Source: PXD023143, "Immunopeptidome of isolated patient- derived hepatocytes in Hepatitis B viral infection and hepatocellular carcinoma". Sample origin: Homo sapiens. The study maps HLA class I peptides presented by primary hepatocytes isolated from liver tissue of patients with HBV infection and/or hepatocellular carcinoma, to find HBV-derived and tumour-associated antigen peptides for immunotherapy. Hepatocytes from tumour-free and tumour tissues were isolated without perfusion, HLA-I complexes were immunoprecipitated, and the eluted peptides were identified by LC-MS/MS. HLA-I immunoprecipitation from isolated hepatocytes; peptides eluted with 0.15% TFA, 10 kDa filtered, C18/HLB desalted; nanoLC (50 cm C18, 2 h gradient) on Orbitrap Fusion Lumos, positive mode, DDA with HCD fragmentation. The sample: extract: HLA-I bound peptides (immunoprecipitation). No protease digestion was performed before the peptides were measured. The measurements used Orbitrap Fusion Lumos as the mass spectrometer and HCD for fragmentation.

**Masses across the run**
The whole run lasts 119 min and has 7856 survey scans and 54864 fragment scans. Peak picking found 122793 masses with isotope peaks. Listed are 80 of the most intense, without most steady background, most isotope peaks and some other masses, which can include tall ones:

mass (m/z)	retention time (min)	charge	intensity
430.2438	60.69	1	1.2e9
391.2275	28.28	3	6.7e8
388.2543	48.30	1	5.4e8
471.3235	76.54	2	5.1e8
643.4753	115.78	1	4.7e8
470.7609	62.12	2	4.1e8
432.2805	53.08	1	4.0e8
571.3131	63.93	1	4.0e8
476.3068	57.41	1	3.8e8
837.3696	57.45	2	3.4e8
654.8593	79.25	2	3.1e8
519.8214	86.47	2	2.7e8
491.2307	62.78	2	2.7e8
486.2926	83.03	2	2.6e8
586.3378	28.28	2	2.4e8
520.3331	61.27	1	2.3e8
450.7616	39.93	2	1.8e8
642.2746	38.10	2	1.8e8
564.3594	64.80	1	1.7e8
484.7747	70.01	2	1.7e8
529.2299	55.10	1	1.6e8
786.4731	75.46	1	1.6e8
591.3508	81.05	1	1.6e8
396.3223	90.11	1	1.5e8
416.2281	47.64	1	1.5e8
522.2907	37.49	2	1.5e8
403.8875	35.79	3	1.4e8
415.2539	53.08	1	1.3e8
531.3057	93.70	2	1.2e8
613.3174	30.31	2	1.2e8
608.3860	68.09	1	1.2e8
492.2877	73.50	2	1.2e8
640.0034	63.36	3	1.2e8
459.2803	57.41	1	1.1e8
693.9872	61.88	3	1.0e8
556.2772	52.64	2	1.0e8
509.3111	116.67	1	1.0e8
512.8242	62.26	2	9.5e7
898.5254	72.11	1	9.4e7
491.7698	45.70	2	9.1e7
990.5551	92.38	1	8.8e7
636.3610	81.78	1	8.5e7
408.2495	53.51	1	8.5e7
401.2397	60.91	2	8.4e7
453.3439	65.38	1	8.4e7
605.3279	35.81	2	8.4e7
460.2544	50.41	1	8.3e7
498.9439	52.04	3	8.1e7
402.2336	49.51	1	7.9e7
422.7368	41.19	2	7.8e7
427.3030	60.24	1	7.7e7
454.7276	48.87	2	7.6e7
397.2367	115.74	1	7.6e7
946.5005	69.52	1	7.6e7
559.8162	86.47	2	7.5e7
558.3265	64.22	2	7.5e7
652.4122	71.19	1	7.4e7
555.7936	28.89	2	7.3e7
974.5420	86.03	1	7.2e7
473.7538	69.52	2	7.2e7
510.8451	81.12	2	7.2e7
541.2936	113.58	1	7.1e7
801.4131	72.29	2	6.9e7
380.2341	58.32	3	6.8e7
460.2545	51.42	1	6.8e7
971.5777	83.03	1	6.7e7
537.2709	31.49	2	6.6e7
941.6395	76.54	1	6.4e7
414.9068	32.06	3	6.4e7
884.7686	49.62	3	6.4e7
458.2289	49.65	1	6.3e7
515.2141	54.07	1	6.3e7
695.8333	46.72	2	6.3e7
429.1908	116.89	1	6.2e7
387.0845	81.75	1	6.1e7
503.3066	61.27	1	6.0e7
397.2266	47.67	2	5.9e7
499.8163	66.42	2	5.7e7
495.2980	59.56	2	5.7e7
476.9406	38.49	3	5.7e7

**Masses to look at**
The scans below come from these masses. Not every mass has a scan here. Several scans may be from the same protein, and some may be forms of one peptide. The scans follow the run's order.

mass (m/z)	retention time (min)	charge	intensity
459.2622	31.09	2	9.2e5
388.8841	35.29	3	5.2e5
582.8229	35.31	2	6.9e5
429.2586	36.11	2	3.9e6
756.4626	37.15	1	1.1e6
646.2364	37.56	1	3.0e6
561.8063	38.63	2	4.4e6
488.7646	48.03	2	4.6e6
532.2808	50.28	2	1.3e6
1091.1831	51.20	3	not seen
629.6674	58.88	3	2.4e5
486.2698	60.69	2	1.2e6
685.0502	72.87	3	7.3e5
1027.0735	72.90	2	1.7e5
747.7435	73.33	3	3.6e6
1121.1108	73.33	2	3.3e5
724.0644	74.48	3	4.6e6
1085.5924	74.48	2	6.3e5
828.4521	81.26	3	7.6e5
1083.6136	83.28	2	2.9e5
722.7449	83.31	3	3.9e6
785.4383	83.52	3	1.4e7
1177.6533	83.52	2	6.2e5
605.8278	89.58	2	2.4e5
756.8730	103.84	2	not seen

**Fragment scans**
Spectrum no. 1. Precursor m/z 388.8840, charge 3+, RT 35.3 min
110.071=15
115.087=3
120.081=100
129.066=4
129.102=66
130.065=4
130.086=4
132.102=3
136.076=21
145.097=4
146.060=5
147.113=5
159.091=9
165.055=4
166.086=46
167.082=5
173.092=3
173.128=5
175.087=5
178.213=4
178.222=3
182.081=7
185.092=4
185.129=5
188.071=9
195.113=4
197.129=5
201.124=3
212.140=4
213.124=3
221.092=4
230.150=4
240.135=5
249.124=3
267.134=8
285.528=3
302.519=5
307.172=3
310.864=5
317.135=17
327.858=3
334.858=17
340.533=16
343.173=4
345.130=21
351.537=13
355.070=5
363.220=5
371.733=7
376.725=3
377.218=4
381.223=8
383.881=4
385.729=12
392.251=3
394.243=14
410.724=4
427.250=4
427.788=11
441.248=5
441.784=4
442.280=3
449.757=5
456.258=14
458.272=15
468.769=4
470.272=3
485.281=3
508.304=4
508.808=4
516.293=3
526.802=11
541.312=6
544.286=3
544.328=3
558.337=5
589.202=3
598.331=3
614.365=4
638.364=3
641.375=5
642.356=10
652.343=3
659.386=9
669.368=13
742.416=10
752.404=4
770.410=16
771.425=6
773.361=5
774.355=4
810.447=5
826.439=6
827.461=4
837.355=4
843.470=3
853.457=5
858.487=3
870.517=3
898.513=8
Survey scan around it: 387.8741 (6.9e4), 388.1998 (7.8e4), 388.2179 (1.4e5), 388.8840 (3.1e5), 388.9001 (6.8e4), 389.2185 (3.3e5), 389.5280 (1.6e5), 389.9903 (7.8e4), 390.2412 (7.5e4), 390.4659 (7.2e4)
Peak labels: 166.09: y1+ +F; 267.13: y2+ +T; 230.15: b2+ +KT; 385.73: b7++; 898.51: b8+ +Q; 449.76: b8++; 249.12: y2-H2O+; 212.14: b2-H2O+; 213.12: b2-NH3+; 376.73: b7-H2O++; 377.22: b7-NH3++; 441.25: b8-NH3++; 870.52: a8+; 442.28: int TAIR; 470.27: int AIRE; 120.08: imm(F)
Top hit: KTAIREAQTF, 0.90

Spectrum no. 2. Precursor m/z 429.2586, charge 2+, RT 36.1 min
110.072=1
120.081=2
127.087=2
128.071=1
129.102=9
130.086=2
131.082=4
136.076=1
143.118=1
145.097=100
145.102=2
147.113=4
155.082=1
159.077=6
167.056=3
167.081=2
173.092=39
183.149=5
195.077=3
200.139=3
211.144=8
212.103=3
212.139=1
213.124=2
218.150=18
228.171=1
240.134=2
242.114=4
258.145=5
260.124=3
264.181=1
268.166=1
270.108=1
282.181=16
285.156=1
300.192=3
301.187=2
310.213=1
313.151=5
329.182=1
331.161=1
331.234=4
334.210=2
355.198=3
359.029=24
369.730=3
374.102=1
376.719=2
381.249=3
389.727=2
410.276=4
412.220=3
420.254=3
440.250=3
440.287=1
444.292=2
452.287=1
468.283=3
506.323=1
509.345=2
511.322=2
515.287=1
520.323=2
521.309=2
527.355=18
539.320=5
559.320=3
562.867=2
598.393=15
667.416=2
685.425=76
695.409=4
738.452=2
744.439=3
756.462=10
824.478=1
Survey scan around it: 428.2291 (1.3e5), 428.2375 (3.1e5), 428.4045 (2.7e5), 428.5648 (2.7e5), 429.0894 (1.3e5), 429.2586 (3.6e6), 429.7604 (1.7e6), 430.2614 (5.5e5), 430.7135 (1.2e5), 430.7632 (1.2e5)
Peak labels: 147.11: y1+ +K; 218.15: y2+ +A; 331.23: y3+ +L; 527.36: y5+ +VP; 264.18: y5++; 598.39: y6+ +A; 685.43: y7+ +S; 756.46: y8+ +A; 173.09: b2+ +TA; 260.12: b3+ +S; 331.16: b4+ +A; 129.10: y1-H2O+; 130.09: y1-NH3+; 200.14: y2-H2O+; 410.28: y4-H2O+; 667.42: y7-H2O+; 334.21: y7-H2O++; 738.45: y8-H2O+; 369.73: y8-H2O++; 155.08: b2-H2O+; 242.11: b3-H2O+; 313.15: b4-H2O+; 412.22: b5-H2O+; 145.10: a2+; 420.25: parent-H2O++; 131.08: int AS-CO; 159.08: int AS; 183.15: int PL-CO; 211.14: int PL; 240.13: int SAV-H2O; 258.15: int SAV; 268.17: int AVP; 282.18: int PLA; 310.21: int VPL; 329.18: int ASAV; 355.20: int SAVP; 381.25: int AVPL
Top hit: TASAVPLAK, 0.99

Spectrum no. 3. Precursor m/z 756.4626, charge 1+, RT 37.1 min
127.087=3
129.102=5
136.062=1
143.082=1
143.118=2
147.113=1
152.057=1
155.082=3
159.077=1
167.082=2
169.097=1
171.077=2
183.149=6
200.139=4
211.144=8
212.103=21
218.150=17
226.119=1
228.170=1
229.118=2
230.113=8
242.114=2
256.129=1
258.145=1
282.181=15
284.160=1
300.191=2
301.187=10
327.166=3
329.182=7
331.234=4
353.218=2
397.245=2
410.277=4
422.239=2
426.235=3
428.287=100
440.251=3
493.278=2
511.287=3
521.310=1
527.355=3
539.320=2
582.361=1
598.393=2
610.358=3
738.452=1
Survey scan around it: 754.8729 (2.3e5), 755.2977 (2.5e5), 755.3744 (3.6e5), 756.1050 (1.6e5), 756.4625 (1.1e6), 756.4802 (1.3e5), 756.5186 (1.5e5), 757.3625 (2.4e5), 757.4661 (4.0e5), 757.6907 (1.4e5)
Relative to scan 2, the neutral mass is about 101.05 Da lighter. Shared peaks include that scan's y1+, y2+, y3+, y5+ and y6+. Shifted by that mass: scan 2's b3+ to 159.08 (b2+ here), b4+ to 230.11 (b3+ here).
Peak labels: 147.11: y1+ +K; 218.15: y2+ +A; 331.23: y3+ +L; 428.29: y4+ +P; 527.36: y5+ +V; 598.39: y6+ +A; 159.08: b2+ +AS; 230.11: b3+ +A; 329.18: b4+ +V; 426.24: b5+ +P; 539.32: b6+ +L; 610.36: b7+ +A; 129.10: y1-H2O+; 200.14: y2-H2O+; 410.28: y4-H2O+; 521.31: b6-H2O+; 301.19: a4+; 582.36: a7+; 738.45: parent-H2O+; 183.15: int PL-CO; 211.14: int PL; 258.15: int SAV; 282.18: int PLA
Top hit: ASAVPLAK, 0.99

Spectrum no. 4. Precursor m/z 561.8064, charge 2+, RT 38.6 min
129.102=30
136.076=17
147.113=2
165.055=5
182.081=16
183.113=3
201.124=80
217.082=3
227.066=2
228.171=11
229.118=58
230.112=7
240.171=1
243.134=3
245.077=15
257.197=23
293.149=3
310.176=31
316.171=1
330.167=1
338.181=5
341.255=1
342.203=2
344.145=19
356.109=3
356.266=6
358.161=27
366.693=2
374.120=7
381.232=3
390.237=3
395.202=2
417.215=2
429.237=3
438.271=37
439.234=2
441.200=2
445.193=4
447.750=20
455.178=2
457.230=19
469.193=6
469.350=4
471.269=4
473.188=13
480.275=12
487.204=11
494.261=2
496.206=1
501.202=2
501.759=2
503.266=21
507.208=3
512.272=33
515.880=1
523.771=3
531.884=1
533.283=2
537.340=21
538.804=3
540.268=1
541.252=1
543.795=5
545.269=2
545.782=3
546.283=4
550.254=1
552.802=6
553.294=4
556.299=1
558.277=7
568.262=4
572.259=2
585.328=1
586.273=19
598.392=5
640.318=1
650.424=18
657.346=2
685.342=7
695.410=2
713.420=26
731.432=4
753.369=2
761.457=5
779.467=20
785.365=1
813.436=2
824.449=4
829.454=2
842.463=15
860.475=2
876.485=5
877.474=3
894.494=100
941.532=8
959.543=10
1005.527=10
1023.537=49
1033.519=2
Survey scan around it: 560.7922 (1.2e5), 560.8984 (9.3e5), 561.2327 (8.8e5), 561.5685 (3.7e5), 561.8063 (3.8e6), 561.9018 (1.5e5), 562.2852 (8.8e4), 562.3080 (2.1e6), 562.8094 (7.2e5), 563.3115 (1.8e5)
Peak labels: 182.08: y1+ +Y; 310.18: y2+ +K; 438.27: y3+ +K; 537.34: y4+ +V; 650.42: y5+ +L; 779.47: y6+ +E; 390.24: y6++; 894.49: y7+ +D; 447.75: y7++; 1023.54: y8+ +E; 512.27: y8++; 229.12: b2+ +VE; 344.15: b3+ +D; 473.19: b4+ +E; 586.27: b5+ +L; 685.34: b6+ +V; 813.44: b7+ +K; 941.53: b8+ +K; 471.27: b8++; 293.15: y2-NH3+; 761.46: y6-H2O+; 381.23: y6-H2O++; 876.49: y7-H2O+; 877.47: y7-NH3+; 439.23: y7-NH3++; 1005.53: y8-H2O+; 503.27: y8-H2O++; 455.18: b4-H2O+; 568.26: b5-H2O+; 201.12: a2+; 445.19: a4+; 558.28: a5+; 657.35: a6+; 552.80: parent-H2O++; 553.29: parent-NH3++; 217.08: int ED-CO; 227.07: int ED-H2O; 228.17: int VK; 243.13: int EL; 245.08: int ED; 257.20: int KK; 341.26: int LVK; 342.20: int ELV; 356.11: int EDE-H2O; 356.27: int VKK; 358.16: int DEL; 374.12: int EDE; 457.23: int DELV; 469.35: int LVKK; 487.20: int EDEL; 136.08: imm(Y)
Top hit: VEDELVKKY, 0.99

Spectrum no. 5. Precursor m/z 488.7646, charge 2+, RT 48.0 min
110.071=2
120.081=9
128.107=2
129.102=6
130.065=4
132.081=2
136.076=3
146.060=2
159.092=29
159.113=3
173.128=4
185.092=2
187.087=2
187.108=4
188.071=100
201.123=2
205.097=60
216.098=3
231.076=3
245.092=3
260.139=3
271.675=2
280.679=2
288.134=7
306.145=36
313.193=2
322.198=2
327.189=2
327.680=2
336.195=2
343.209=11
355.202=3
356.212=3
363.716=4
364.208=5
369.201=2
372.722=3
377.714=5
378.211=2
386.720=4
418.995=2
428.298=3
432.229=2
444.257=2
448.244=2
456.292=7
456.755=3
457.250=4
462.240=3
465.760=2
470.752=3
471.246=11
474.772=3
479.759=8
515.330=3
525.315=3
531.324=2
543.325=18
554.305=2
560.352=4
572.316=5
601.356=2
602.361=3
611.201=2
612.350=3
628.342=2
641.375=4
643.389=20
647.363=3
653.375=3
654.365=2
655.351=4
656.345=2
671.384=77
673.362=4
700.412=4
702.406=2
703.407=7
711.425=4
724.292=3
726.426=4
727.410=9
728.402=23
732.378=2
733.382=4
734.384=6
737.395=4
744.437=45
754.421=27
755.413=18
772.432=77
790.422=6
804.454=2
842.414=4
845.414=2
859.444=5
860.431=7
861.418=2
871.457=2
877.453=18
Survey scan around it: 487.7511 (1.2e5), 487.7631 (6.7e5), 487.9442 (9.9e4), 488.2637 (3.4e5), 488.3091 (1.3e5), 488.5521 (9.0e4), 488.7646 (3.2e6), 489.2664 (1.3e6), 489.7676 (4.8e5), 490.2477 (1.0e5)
Peak labels: 205.10: y1+ +W; 306.15: y2+ +T; 790.42: y6+; 877.45: y7+ +S; 187.11: b2+ +VS; 343.21: b3+ +R; 456.29: b4+ +L; 543.33: b5+ +S; 671.38: b6+ +Q; 336.20: b6++; 772.43: b7+ +T; 386.72: b7++; 187.09: y1-H2O+; 288.13: y2-H2O+; 859.44: y7-H2O+; 860.43: y7-NH3+; 525.32: b5-H2O+; 653.38: b6-H2O+; 327.19: b6-H2O++; 327.68: b6-NH3++; 754.42: b7-H2O+; 755.41: b7-NH3+; 377.71: b7-H2O++; 378.21: b7-NH3++; 159.11: a2+; 428.30: a4+; 515.33: a5+; 643.39: a6+; 744.44: a7+; 479.76: parent-H2O++; 173.13: int LS-CO; 201.12: int LS; 216.10: int SQ; 444.26: int SRLS; 159.09: imm(W)
Top hit: VSRLSQTW, 0.99

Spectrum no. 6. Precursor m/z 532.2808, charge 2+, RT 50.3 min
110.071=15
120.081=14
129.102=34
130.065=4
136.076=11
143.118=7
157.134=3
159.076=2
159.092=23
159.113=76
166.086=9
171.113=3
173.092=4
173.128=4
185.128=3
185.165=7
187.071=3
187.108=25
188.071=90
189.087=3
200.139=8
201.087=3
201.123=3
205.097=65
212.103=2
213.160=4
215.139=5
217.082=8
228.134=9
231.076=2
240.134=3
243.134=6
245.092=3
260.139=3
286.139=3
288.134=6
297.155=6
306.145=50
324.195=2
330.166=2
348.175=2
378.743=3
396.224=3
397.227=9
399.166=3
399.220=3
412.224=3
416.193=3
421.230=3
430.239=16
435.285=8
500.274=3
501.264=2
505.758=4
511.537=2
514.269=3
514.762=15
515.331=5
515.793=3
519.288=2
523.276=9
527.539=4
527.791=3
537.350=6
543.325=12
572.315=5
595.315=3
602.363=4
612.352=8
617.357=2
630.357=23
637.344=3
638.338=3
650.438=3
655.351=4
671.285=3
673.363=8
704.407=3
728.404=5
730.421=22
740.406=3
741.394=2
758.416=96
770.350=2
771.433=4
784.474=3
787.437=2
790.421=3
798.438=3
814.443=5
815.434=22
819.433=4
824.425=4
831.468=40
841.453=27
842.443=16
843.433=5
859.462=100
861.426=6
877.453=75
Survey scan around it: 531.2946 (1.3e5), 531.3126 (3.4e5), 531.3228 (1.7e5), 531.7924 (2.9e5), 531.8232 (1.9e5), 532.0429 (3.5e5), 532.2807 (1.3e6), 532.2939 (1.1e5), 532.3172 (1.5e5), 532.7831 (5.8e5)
Compared with scan 5, this peptide measures about 87.03 Da heavier. The peaks in common include scan 5's y1+, y2+, y6+ and y7+. Shifted by that mass: that scan's b3+ to 430.24 (b4+ here), b4+ to 543.33 (b5+ here), b5+ to 630.36 (b6+ here), b6+ to 758.42 (b7+ here), b7+ to 859.46 (b8+ here).
Peak labels: 205.10: y1+ +W; 306.15: y2+ +T; 790.42: y6+; 877.45: y7+ +S; 187.11: b2+ +SV; 430.24: b4+ +SR; 543.33: b5+ +L; 630.36: b6+ +S; 758.42: b7+ +Q; 859.46: b8+ +T; 288.13: y2-H2O+; 416.19: y3-H2O+; 612.35: b6-H2O+; 740.41: b7-H2O+; 741.39: b7-NH3+; 841.45: b8-H2O+; 842.44: b8-NH3+; 421.23: b8-H2O++; 159.11: a2+; 515.33: a5+; 602.36: a6+; 730.42: a7+; 831.47: a8+; 523.28: parent-H2O++; 173.13: int LS-CO; 201.12: int LS; 159.09: imm(W)
Top hit: SVSRLSQTW, 0.99

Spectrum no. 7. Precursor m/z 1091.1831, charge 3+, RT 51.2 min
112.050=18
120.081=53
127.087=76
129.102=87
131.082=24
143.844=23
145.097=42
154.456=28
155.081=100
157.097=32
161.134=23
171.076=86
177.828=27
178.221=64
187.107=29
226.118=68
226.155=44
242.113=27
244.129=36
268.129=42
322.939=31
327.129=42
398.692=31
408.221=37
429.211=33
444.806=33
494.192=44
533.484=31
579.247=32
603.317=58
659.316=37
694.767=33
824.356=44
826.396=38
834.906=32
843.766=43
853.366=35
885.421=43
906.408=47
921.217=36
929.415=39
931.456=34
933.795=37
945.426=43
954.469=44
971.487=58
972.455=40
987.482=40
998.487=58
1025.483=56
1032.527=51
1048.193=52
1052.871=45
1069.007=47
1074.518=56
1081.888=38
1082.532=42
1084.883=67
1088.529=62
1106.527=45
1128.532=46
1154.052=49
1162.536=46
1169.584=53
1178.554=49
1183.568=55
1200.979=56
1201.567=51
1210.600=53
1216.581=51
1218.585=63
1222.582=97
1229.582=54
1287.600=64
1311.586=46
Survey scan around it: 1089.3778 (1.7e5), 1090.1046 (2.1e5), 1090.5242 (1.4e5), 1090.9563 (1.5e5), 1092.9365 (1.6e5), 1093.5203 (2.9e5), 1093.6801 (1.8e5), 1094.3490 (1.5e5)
Peak labels: none made
Top hit: unassigned

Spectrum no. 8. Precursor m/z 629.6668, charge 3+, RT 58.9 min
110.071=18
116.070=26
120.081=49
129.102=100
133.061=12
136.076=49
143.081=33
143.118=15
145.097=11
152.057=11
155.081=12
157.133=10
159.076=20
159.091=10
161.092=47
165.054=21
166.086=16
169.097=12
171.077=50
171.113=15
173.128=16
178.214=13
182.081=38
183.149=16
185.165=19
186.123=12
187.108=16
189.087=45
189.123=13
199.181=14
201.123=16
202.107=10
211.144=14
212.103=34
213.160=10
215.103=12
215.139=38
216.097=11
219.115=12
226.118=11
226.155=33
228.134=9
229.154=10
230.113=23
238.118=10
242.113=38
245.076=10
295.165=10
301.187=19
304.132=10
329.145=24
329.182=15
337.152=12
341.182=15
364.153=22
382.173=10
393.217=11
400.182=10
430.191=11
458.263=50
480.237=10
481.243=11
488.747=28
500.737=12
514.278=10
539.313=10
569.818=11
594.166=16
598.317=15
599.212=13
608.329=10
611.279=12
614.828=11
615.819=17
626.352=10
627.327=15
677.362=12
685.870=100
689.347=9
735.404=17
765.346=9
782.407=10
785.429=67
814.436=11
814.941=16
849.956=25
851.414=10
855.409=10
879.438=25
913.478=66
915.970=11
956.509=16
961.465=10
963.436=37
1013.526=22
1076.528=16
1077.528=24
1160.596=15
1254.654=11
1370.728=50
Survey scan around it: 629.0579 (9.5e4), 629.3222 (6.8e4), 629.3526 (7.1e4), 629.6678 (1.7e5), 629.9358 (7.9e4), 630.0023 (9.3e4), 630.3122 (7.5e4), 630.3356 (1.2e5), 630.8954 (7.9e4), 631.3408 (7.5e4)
Peak labels: 458.26: y4+; 961.47: y8+; 481.24: y8++; 1160.60: y10+ +AK; 1370.73: y12+ +PL; 685.87: y12++; 735.40: y13++ +V; 814.44: y15++ +SA; 849.96: y16++ +A; 189.09: b2+ +ST; 215.10: y2-H2O+; 677.36: y12-NH3++; 171.08: b2-H2O+; 242.11: b3-H2O+; 329.15: b4-H2O+; 400.18: b5-H2O+; 161.09: a2+; 212.10: int ASA-H2O; 230.11: int ASA; 301.19: int AKT; 329.18: int ASAV; 341.18: int PKD; 626.35: int PLAKTD; 159.09: imm(W); 814.94: y15++ isotope
Top hit: STASAVPLAKTDTWPKDV, 0.90

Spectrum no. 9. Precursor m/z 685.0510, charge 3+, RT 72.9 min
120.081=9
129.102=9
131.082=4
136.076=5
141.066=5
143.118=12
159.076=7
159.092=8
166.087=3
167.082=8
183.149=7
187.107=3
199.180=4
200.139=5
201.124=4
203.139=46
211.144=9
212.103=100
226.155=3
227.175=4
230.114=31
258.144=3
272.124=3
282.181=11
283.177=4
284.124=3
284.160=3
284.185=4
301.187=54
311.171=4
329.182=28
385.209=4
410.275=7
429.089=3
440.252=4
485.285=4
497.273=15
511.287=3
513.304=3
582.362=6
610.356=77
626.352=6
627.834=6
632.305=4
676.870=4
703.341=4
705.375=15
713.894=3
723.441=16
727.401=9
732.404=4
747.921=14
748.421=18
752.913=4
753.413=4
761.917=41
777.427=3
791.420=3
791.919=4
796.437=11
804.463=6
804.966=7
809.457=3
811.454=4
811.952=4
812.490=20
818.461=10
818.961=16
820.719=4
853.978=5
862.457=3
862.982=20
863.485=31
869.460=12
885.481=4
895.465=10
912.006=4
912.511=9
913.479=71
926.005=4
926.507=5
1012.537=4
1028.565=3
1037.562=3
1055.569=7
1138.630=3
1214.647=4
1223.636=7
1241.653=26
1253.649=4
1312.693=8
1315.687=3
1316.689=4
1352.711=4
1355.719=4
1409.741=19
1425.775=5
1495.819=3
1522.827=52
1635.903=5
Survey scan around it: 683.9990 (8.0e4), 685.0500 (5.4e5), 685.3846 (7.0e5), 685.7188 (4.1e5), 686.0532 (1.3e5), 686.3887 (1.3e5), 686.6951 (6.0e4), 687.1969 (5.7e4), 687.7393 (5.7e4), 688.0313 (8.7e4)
Compared with scan 3, the neutral mass is about 1296.68 Da heavier. Shared peaks include scan 3's b2+, b3+, b4+ and b7+.
Peak labels: 203.14: y2+ +LA; 812.49: y8+; 1214.65: y11+ +DTW; 1315.69: y12+ +T; 862.98: y16++; 912.51: y17++ +V; 159.08: b2+ +AS; 230.11: b3+ +A; 329.18: b4+ +V; 610.36: b7+ +PLA; 1055.57: b11+; 1241.65: b12+ +W; 791.42: b15++ +PKD; 869.46: b17++ +VG; 926.01: b18++ +I; 1425.78: y13-H2O+; 853.98: y16-H2O++; 141.07: b2-H2O+; 212.10: b3-H2O+; 311.17: b4-H2O+; 1037.56: b11-H2O+; 1223.64: b12-H2O+; 131.08: a2+; 301.19: a4+; 582.36: a7+; 258.14: int SAV; 272.12: int DVG; 282.18: int PLA; 385.21: int DVGI; 410.28: int PLAK; 440.25: int PKDV; 497.27: int PKDVG; 626.35: int PLAKTD; 159.09: imm(W); 791.92: b15++ isotope; 863.49: y16++ isotope; 926.51: b18++ isotope; 1316.69: y12+ isotope
Top hit: ASAVPLAKTDTWPKDVGILA, 0.98

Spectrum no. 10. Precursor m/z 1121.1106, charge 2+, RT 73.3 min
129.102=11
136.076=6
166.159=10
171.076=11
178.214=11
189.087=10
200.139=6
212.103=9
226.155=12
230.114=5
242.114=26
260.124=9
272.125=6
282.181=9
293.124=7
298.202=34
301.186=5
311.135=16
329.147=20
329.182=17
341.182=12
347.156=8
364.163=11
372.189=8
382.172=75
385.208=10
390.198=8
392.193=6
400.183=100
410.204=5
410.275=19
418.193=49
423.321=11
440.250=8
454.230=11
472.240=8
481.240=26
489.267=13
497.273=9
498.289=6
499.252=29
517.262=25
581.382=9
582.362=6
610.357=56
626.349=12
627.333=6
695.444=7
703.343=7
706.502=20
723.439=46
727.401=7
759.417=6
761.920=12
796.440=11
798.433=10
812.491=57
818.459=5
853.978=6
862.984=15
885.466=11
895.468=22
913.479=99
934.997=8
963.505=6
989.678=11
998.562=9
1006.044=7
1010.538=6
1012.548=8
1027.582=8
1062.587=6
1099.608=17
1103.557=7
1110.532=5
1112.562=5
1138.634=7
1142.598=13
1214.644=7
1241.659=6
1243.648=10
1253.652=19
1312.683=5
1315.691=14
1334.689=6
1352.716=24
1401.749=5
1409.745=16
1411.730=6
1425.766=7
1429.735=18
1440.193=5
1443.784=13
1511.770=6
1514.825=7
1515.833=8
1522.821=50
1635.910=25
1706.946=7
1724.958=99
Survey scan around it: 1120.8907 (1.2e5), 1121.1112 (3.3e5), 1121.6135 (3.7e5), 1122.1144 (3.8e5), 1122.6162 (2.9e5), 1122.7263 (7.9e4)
Compared with scan 9, the neutral mass is about 188.08 Da heavier. The peaks in common include scan 9's y8+, y11+, y12+ and y16++. Shifted by that mass: scan 9's b2+ to 347.16 (b4+ here), b3+ to 418.19 (b5+ here), b4+ to 517.26 (b6+ here), b7+ to 798.43 (b9+ here), b11+ to 1243.65 (b13+ here).
Peak labels: 812.49: y8+; 998.56: y9+ +W; 1099.61: y10+ +T; 1214.64: y11+ +D; 1315.69: y12+ +T; 1443.78: y13+ +K; 1514.83: y14+ +A; 1724.96: y16+ +PL; 862.98: y16++; 189.09: b2+ +ST; 260.12: b3+ +A; 347.16: b4+ +S; 418.19: b5+ +A; 517.26: b6+ +V; 727.40: b8+ +PL; 798.43: b9+ +A; 1027.58: b11+ +KT; 1142.60: b12+ +D; 1243.65: b13+ +T; 1429.74: b14+ +W; 885.47: b17++ +PKD; 935.00: b18++ +V; 963.51: b19++ +G; 1425.77: y13-H2O+; 1706.95: y16-H2O+; 853.98: y16-H2O++; 171.08: b2-H2O+; 242.11: b3-H2O+; 329.15: b4-H2O+; 400.18: b5-H2O+; 499.25: b6-H2O+; 1010.54: b11-NH3+; 1411.73: b14-H2O+; 390.20: a5+; 489.27: a6+; 200.14: int AK; 212.10: int ASA-H2O; 226.16: int PK; 230.11: int ASA; 272.13: int DVG; 282.18: int PLA; 301.19: int AKT; 329.18: int ASAV; 341.18: int PKD; 385.21: int DVGI; 410.28: int PLAK; 440.25: int PKDV; 497.27: int PKDVG; 610.36: int PKDVGI; 626.35: int PLAKTD; 1515.83: y14+ isotope
Top hit: STASAVPLAKTDTWPKDVGILA, 0.99

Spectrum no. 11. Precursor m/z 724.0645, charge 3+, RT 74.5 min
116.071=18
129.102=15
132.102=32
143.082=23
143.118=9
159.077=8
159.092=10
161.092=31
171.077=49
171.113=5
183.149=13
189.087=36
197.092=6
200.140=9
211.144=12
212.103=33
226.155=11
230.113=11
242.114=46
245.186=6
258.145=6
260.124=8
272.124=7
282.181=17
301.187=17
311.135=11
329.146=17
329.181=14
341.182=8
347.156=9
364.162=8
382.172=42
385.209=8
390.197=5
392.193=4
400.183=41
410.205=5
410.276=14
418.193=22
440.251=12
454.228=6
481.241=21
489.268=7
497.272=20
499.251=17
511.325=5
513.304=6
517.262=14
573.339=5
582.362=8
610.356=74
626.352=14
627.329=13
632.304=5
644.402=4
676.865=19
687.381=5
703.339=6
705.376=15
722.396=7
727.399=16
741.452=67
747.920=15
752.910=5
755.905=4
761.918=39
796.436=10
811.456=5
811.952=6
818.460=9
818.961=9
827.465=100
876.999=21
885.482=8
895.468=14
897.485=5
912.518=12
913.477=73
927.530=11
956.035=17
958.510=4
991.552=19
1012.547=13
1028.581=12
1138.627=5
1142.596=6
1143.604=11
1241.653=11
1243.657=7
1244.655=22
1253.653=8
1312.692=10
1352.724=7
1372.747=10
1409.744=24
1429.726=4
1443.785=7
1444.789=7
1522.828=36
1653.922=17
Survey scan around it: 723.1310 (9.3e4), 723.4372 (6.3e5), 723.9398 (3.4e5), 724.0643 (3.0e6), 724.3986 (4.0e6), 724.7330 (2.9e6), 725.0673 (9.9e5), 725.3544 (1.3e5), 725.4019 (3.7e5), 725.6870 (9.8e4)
Relative to scan 10, the neutral mass is about 71.03 Da lighter. The peaks in common include scan 10's b3+, b4+, b5+, b6+, b8+, b12+, b13+ and b14+. Moved by the same mass: scan 10's y8+ to 741.45 (y7+ here), y9+ to 927.53 (y8+ here), y10+ to 1028.58 (y9+ here), y11+ to 1143.60 (y10+ here), y12+ to 1244.66 (y11+ here).
Peak labels: 132.10: y1+ +L; 245.19: y2+ +I; 644.40: y6+; 741.45: y7+ +P; 927.53: y8+ +W; 1028.58: y9+ +T; 1143.60: y10+ +D; 1244.66: y11+ +T; 1372.75: y12+ +K; 1443.79: y13+ +A; 722.40: y13++; 1653.92: y15+ +PL; 827.47: y15++; 877.00: y16++ +V; 912.52: y17++ +A; 956.04: y18++ +S; 991.55: y19++ +A; 189.09: b2+ +ST; 260.12: b3+ +A; 347.16: b4+ +S; 418.19: b5+ +A; 517.26: b6+ +V; 727.40: b8+ +PL; 1142.60: b12+; 1243.66: b13+ +T; 1429.73: b14+ +W; 818.46: y15-H2O++; 171.08: b2-H2O+; 242.11: b3-H2O+; 329.15: b4-H2O+; 400.18: b5-H2O+; 499.25: b6-H2O+; 161.09: a2+; 390.20: a5+; 489.27: a6+; 143.12: int AV-CO; 159.08: int AS; 171.11: int AV; 183.15: int PL-CO; 200.14: int AK; 211.14: int PL; 212.10: int ASA-H2O; 226.16: int PK; 230.11: int ASA; 258.15: int SAV; 272.12: int DVG; 282.18: int PLA; 301.19: int AKT; 329.18: int ASAV; 341.18: int PKD; 385.21: int DVGI; 410.28: int PLAK; 440.25: int PKDV; 497.27: int PKDVG; 511.33: int PLAKT; 610.36: int PKDVGI; 626.35: int PLAKTD; 159.09: imm(W); 818.96: y15-H2O++ isotope; 1444.79: y13+ isotope
Top hit: STASAVPLAKTDTWPKDVGIL, 0.99

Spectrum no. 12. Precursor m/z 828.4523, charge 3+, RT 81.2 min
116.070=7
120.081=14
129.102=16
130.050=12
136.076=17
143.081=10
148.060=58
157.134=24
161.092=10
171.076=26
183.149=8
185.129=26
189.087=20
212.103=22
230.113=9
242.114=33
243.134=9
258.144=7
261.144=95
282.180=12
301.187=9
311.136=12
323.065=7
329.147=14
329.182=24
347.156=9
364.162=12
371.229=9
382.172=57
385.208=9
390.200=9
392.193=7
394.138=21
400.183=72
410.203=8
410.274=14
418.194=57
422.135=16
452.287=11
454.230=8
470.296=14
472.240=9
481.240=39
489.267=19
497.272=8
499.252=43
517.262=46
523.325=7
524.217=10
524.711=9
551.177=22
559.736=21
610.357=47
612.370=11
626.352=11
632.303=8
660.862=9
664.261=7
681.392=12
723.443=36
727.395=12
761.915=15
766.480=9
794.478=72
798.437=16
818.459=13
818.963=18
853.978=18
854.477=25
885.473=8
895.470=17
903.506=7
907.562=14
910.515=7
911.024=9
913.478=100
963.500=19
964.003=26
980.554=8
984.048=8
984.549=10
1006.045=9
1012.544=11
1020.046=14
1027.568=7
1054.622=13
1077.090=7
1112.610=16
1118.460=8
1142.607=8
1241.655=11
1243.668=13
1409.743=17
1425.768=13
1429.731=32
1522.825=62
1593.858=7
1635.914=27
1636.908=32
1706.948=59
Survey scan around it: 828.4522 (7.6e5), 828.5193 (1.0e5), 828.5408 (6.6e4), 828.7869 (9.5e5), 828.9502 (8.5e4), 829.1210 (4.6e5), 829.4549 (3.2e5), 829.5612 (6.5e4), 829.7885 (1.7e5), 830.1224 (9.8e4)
Against scan 10, the neutral mass is about 242.13 Da heavier. The peaks in common include scan 10's b4+, b5+, b6+, b8+, b9+, b12+, b14+ and b19++. Shifted by that mass, divided by the ion's charge: scan 10's y8+ to 1054.62 (y10+ here), y16++ to 984.05 (y18++ here).
Peak labels: 148.06: y1+ +E; 261.14: y2+ +L; 1054.62: y10+; 984.05: y18++; 1112.61: y21++ +SAV; 189.09: b2+ +ST; 347.16: b4+ +AS; 418.19: b5+ +A; 517.26: b6+ +V; 727.40: b8+ +PL; 798.44: b9+ +A; 1142.61: b12+ +KTD; 1429.73: b14+ +TW; 963.50: b19++; 1020.05: b20++ +I; 130.05: y1-H2O+; 243.13: y2-H2O+; 171.08: b2-H2O+; 242.11: b3-H2O+; 329.15: b4-H2O+; 400.18: b5-H2O+; 499.25: b6-H2O+; 161.09: a2+; 390.20: a5+; 489.27: a6+; 212.10: int ASA-H2O; 230.11: int ASA; 258.14: int SAV; 282.18: int PLA; 301.19: int AKT; 329.18: int ASAV; 385.21: int DVGI; 410.27: int PLAK; 497.27: int PKDVG; 610.36: int PKDVGI; 626.35: int PLAKTD; 964.00: b19++ isotope; 984.55: y18++ isotope
Top hit: STASAVPLAKTDTWPKDVGILALE, 0.99

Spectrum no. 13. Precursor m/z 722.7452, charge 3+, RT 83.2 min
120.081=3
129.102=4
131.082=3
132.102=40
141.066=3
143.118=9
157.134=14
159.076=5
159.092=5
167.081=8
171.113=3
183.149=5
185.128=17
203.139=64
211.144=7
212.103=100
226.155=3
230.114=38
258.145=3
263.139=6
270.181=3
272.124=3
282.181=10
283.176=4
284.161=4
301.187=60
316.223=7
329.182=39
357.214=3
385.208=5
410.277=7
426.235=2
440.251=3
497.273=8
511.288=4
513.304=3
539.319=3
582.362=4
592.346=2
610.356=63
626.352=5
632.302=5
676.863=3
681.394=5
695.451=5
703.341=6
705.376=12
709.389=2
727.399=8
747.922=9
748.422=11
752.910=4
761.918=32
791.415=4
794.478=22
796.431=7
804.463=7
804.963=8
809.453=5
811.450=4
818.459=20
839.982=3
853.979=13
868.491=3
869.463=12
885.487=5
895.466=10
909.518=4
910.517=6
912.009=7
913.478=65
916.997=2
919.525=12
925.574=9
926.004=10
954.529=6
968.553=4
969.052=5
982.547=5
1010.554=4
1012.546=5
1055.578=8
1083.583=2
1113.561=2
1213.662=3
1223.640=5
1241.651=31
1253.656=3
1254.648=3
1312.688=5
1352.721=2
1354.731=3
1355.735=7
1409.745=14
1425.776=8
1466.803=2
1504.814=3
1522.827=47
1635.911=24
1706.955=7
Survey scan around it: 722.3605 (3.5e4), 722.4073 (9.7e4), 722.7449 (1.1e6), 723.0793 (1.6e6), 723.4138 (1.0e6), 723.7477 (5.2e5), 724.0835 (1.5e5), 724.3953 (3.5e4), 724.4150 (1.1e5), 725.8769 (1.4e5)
Relative to scan 9, the neutral mass is about 113.08 Da heavier. The peaks in common include scan 9's b3+, b4+, b7+, b11+, b12+, b15++, b17++ and b18++. Moved by the same mass, divided by the ion's charge: that scan's y2+ to 316.22 (y3+ here), y8+ to 925.57 (y9+ here), y16++ to 919.53 (y17++ here), y17++ to 969.05 (y18++ here).
Peak labels: 132.10: y1+ +L; 203.14: y2+ +A; 316.22: y3+ +L; 925.57: y9+; 919.53: y17++; 969.05: y18++ +V; 159.08: b2+ +AS; 230.11: b3+ +A; 329.18: b4+ +V; 426.24: b5+ +P; 539.32: b6+ +L; 610.36: b7+ +A; 954.53: b10+ +KTD; 1055.58: b11+ +T; 1241.65: b12+ +W; 1466.80: b14+ +PK; 791.42: b15++ +D; 869.46: b17++ +VG; 926.00: b18++ +I; 982.55: b19++ +L; 185.13: y2-H2O+; 910.52: y17-H2O++; 141.07: b2-H2O+; 212.10: b3-H2O+; 592.35: b7-H2O+; 1223.64: b12-H2O+; 917.00: b18-H2O++; 131.08: a2+; 301.19: a4+; 582.36: a7+; 1213.66: a12+; 143.12: int AV-CO; 171.11: int AV; 183.15: int PL-CO; 211.14: int PL; 226.16: int PK; 258.15: int SAV; 270.18: int VGI; 272.12: int DVG; 282.18: int PLA; 385.21: int DVGI; 410.28: int PLAK; 440.25: int PKDV; 497.27: int PKDVG; 626.35: int PLAKTD; 159.09: imm(W)
Top hit: ASAVPLAKTDTWPKDVGILAL, 0.99

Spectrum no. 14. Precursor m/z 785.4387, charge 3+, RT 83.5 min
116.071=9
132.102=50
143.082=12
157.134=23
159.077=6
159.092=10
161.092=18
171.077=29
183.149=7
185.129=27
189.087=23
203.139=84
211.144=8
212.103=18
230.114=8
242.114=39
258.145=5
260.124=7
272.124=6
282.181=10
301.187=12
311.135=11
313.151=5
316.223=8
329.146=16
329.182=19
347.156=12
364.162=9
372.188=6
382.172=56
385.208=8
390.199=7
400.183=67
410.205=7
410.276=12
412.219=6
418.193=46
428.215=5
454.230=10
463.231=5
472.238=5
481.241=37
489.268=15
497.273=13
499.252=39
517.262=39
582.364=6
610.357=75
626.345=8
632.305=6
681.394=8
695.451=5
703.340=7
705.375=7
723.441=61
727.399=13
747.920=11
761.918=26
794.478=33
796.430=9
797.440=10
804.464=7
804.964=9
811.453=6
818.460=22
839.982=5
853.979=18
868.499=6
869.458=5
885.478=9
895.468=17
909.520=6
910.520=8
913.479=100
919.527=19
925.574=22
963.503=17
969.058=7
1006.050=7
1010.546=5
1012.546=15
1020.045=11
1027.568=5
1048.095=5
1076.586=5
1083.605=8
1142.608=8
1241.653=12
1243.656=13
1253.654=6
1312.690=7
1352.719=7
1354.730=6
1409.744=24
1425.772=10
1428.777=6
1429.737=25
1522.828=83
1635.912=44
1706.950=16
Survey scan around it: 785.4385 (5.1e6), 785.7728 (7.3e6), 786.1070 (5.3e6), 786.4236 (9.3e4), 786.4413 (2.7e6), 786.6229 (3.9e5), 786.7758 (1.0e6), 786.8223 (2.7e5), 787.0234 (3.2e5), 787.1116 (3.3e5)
Relative to scan 10, the neutral mass is about 113.09 Da heavier. Recurring here: scan 10's b4+, b5+, b6+, b8+, b12+, b13+, b14+ and b19++. Shifted by that mass, divided by the ion's charge: that scan's y8+ to 925.57 (y9+ here), y12+ to 1428.78 (y13+ here), y16++ to 919.53 (y17++ here).
Peak labels: 132.10: y1+ +L; 203.14: y2+ +A; 316.22: y3+ +L; 925.57: y9+; 1428.78: y13+; 919.53: y17++; 969.06: y18++ +V; 1048.10: y20++ +SA; 1083.61: y21++ +A; 189.09: b2+ +ST; 260.12: b3+ +A; 347.16: b4+ +S; 418.19: b5+ +A; 517.26: b6+ +V; 727.40: b8+ +PL; 1142.61: b12+; 1243.66: b13+ +T; 1429.74: b14+ +W; 963.50: b19++; 1020.05: b20++ +I; 1076.59: b21++ +L; 185.13: y2-H2O+; 910.52: y17-H2O++; 171.08: b2-H2O+; 242.11: b3-H2O+; 329.15: b4-H2O+; 400.18: b5-H2O+; 499.25: b6-H2O+; 1010.55: b11-NH3+; 161.09: a2+; 390.20: a5+; 489.27: a6+; 212.10: int ASA-H2O; 230.11: int ASA; 258.15: int SAV; 272.12: int DVG; 282.18: int PLA; 301.19: int AKT; 329.18: int ASAV; 385.21: int DVGI; 410.28: int PLAK; 497.27: int PKDVG; 610.36: int PKDVGI; 159.09: imm(W)
Top hit: STASAVPLAKTDTWPKDVGILAL, 0.99

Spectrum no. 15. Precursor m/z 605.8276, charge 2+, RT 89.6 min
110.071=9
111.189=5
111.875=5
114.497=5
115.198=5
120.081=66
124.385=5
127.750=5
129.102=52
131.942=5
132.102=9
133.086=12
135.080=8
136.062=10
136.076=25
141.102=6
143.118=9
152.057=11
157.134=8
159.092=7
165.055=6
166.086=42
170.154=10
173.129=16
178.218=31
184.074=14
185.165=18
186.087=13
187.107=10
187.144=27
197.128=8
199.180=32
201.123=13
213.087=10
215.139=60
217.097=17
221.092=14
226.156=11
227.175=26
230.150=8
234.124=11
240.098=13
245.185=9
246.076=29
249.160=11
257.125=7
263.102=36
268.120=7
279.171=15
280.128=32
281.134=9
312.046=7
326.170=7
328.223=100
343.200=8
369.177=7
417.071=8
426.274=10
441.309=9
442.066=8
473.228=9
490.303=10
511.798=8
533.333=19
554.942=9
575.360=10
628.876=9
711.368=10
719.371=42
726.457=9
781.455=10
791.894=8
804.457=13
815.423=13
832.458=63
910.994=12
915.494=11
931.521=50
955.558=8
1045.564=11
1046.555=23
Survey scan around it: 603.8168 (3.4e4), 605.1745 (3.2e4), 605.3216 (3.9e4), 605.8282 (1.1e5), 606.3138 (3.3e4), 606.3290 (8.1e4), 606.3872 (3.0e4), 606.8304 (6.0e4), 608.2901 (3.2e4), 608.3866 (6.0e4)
Peak labels: 166.09: y1+ +F; 280.13: y2+ +N; 230.15: b2+ +KT; 490.30: b4+ +FL; 719.37: b6+ +DN; 832.46: b7+ +L; 931.52: b8+ +V; 1045.56: b9+ +N; 263.10: y2-NH3+; 815.42: b7-NH3+; 804.46: a7+; 120.08: imm(F)
Top hit: KTFLDNLVNF, 0.85 or KTFIDNLVNF, 0.15
Mass alone cannot separate the I and L versions.

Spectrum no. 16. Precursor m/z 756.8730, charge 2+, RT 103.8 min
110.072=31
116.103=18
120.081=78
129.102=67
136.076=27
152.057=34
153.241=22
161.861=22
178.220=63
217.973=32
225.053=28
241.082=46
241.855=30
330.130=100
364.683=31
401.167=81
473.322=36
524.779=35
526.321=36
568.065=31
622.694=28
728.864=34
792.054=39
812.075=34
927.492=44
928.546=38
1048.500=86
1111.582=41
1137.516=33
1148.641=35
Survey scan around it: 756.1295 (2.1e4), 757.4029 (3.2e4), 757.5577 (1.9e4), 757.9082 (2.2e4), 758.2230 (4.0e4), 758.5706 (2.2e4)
Peak labels: none made
Top hit: no confident match

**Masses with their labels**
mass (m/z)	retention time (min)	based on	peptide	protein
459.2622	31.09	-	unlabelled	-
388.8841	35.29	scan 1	KTAIREAQTF	BAZ1B
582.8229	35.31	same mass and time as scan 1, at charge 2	KTAIREAQTF	BAZ1B
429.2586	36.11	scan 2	TASAVPLAK	HMGCS2
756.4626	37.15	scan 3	ASAVPLAK	HMGCS2
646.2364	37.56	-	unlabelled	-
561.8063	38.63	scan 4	VEDELVKKY	BAZ1B
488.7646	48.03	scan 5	VSRLSQTW	RAPGEF5
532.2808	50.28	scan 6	SVSRLSQTW	RAPGEF5
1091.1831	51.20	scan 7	unlabelled	-
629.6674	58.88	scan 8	STASAVPLAKTDTWPKDV	HMGCS2
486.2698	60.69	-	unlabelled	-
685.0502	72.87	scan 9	ASAVPLAKTDTWPKDVGILA	HMGCS2
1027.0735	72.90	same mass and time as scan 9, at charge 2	ASAVPLAKTDTWPKDVGILA	HMGCS2
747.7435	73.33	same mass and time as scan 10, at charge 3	STASAVPLAKTDTWPKDVGILA	HMGCS2
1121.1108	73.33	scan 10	STASAVPLAKTDTWPKDVGILA	HMGCS2
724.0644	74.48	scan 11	STASAVPLAKTDTWPKDVGIL	HMGCS2
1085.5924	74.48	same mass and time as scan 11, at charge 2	STASAVPLAKTDTWPKDVGIL	HMGCS2
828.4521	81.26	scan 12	STASAVPLAKTDTWPKDVGILALE	HMGCS2
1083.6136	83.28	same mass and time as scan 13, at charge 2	ASAVPLAKTDTWPKDVGILAL	HMGCS2
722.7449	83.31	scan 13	ASAVPLAKTDTWPKDVGILAL	HMGCS2
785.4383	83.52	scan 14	STASAVPLAKTDTWPKDVGILAL	HMGCS2
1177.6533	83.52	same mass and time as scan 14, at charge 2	STASAVPLAKTDTWPKDVGILAL	HMGCS2
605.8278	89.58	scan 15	KTFLDNLVNF	RAPGEF5 (or a close relative)
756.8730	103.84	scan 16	unlabelled	-

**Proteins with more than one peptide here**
- Scans 1 and 4: 2 peptides of Tyrosine-protein kinase BAZ1B (BAZ1B, Q9UIG0). These scans cover residues 274-282 and 1153-1162 of its 1483 residues.
- Scans 2, 3, 8, 9, 10, 11, 12, 13 and 14: 9 peptides of Hydroxymethylglutaryl-CoA synthase, mitochondrial (HMGCS2, P54868). These scans cover residues 37-60 of its 508 residues.
- Scans 5, 6 and 15: 3 peptides of Rap guanine nucleotide exchange factor 5 (RAPGEF5, Q92565). These scans cover residues 447-455 and 512-521 of its 580 residues. 1 of the peptides could also come from a close relative.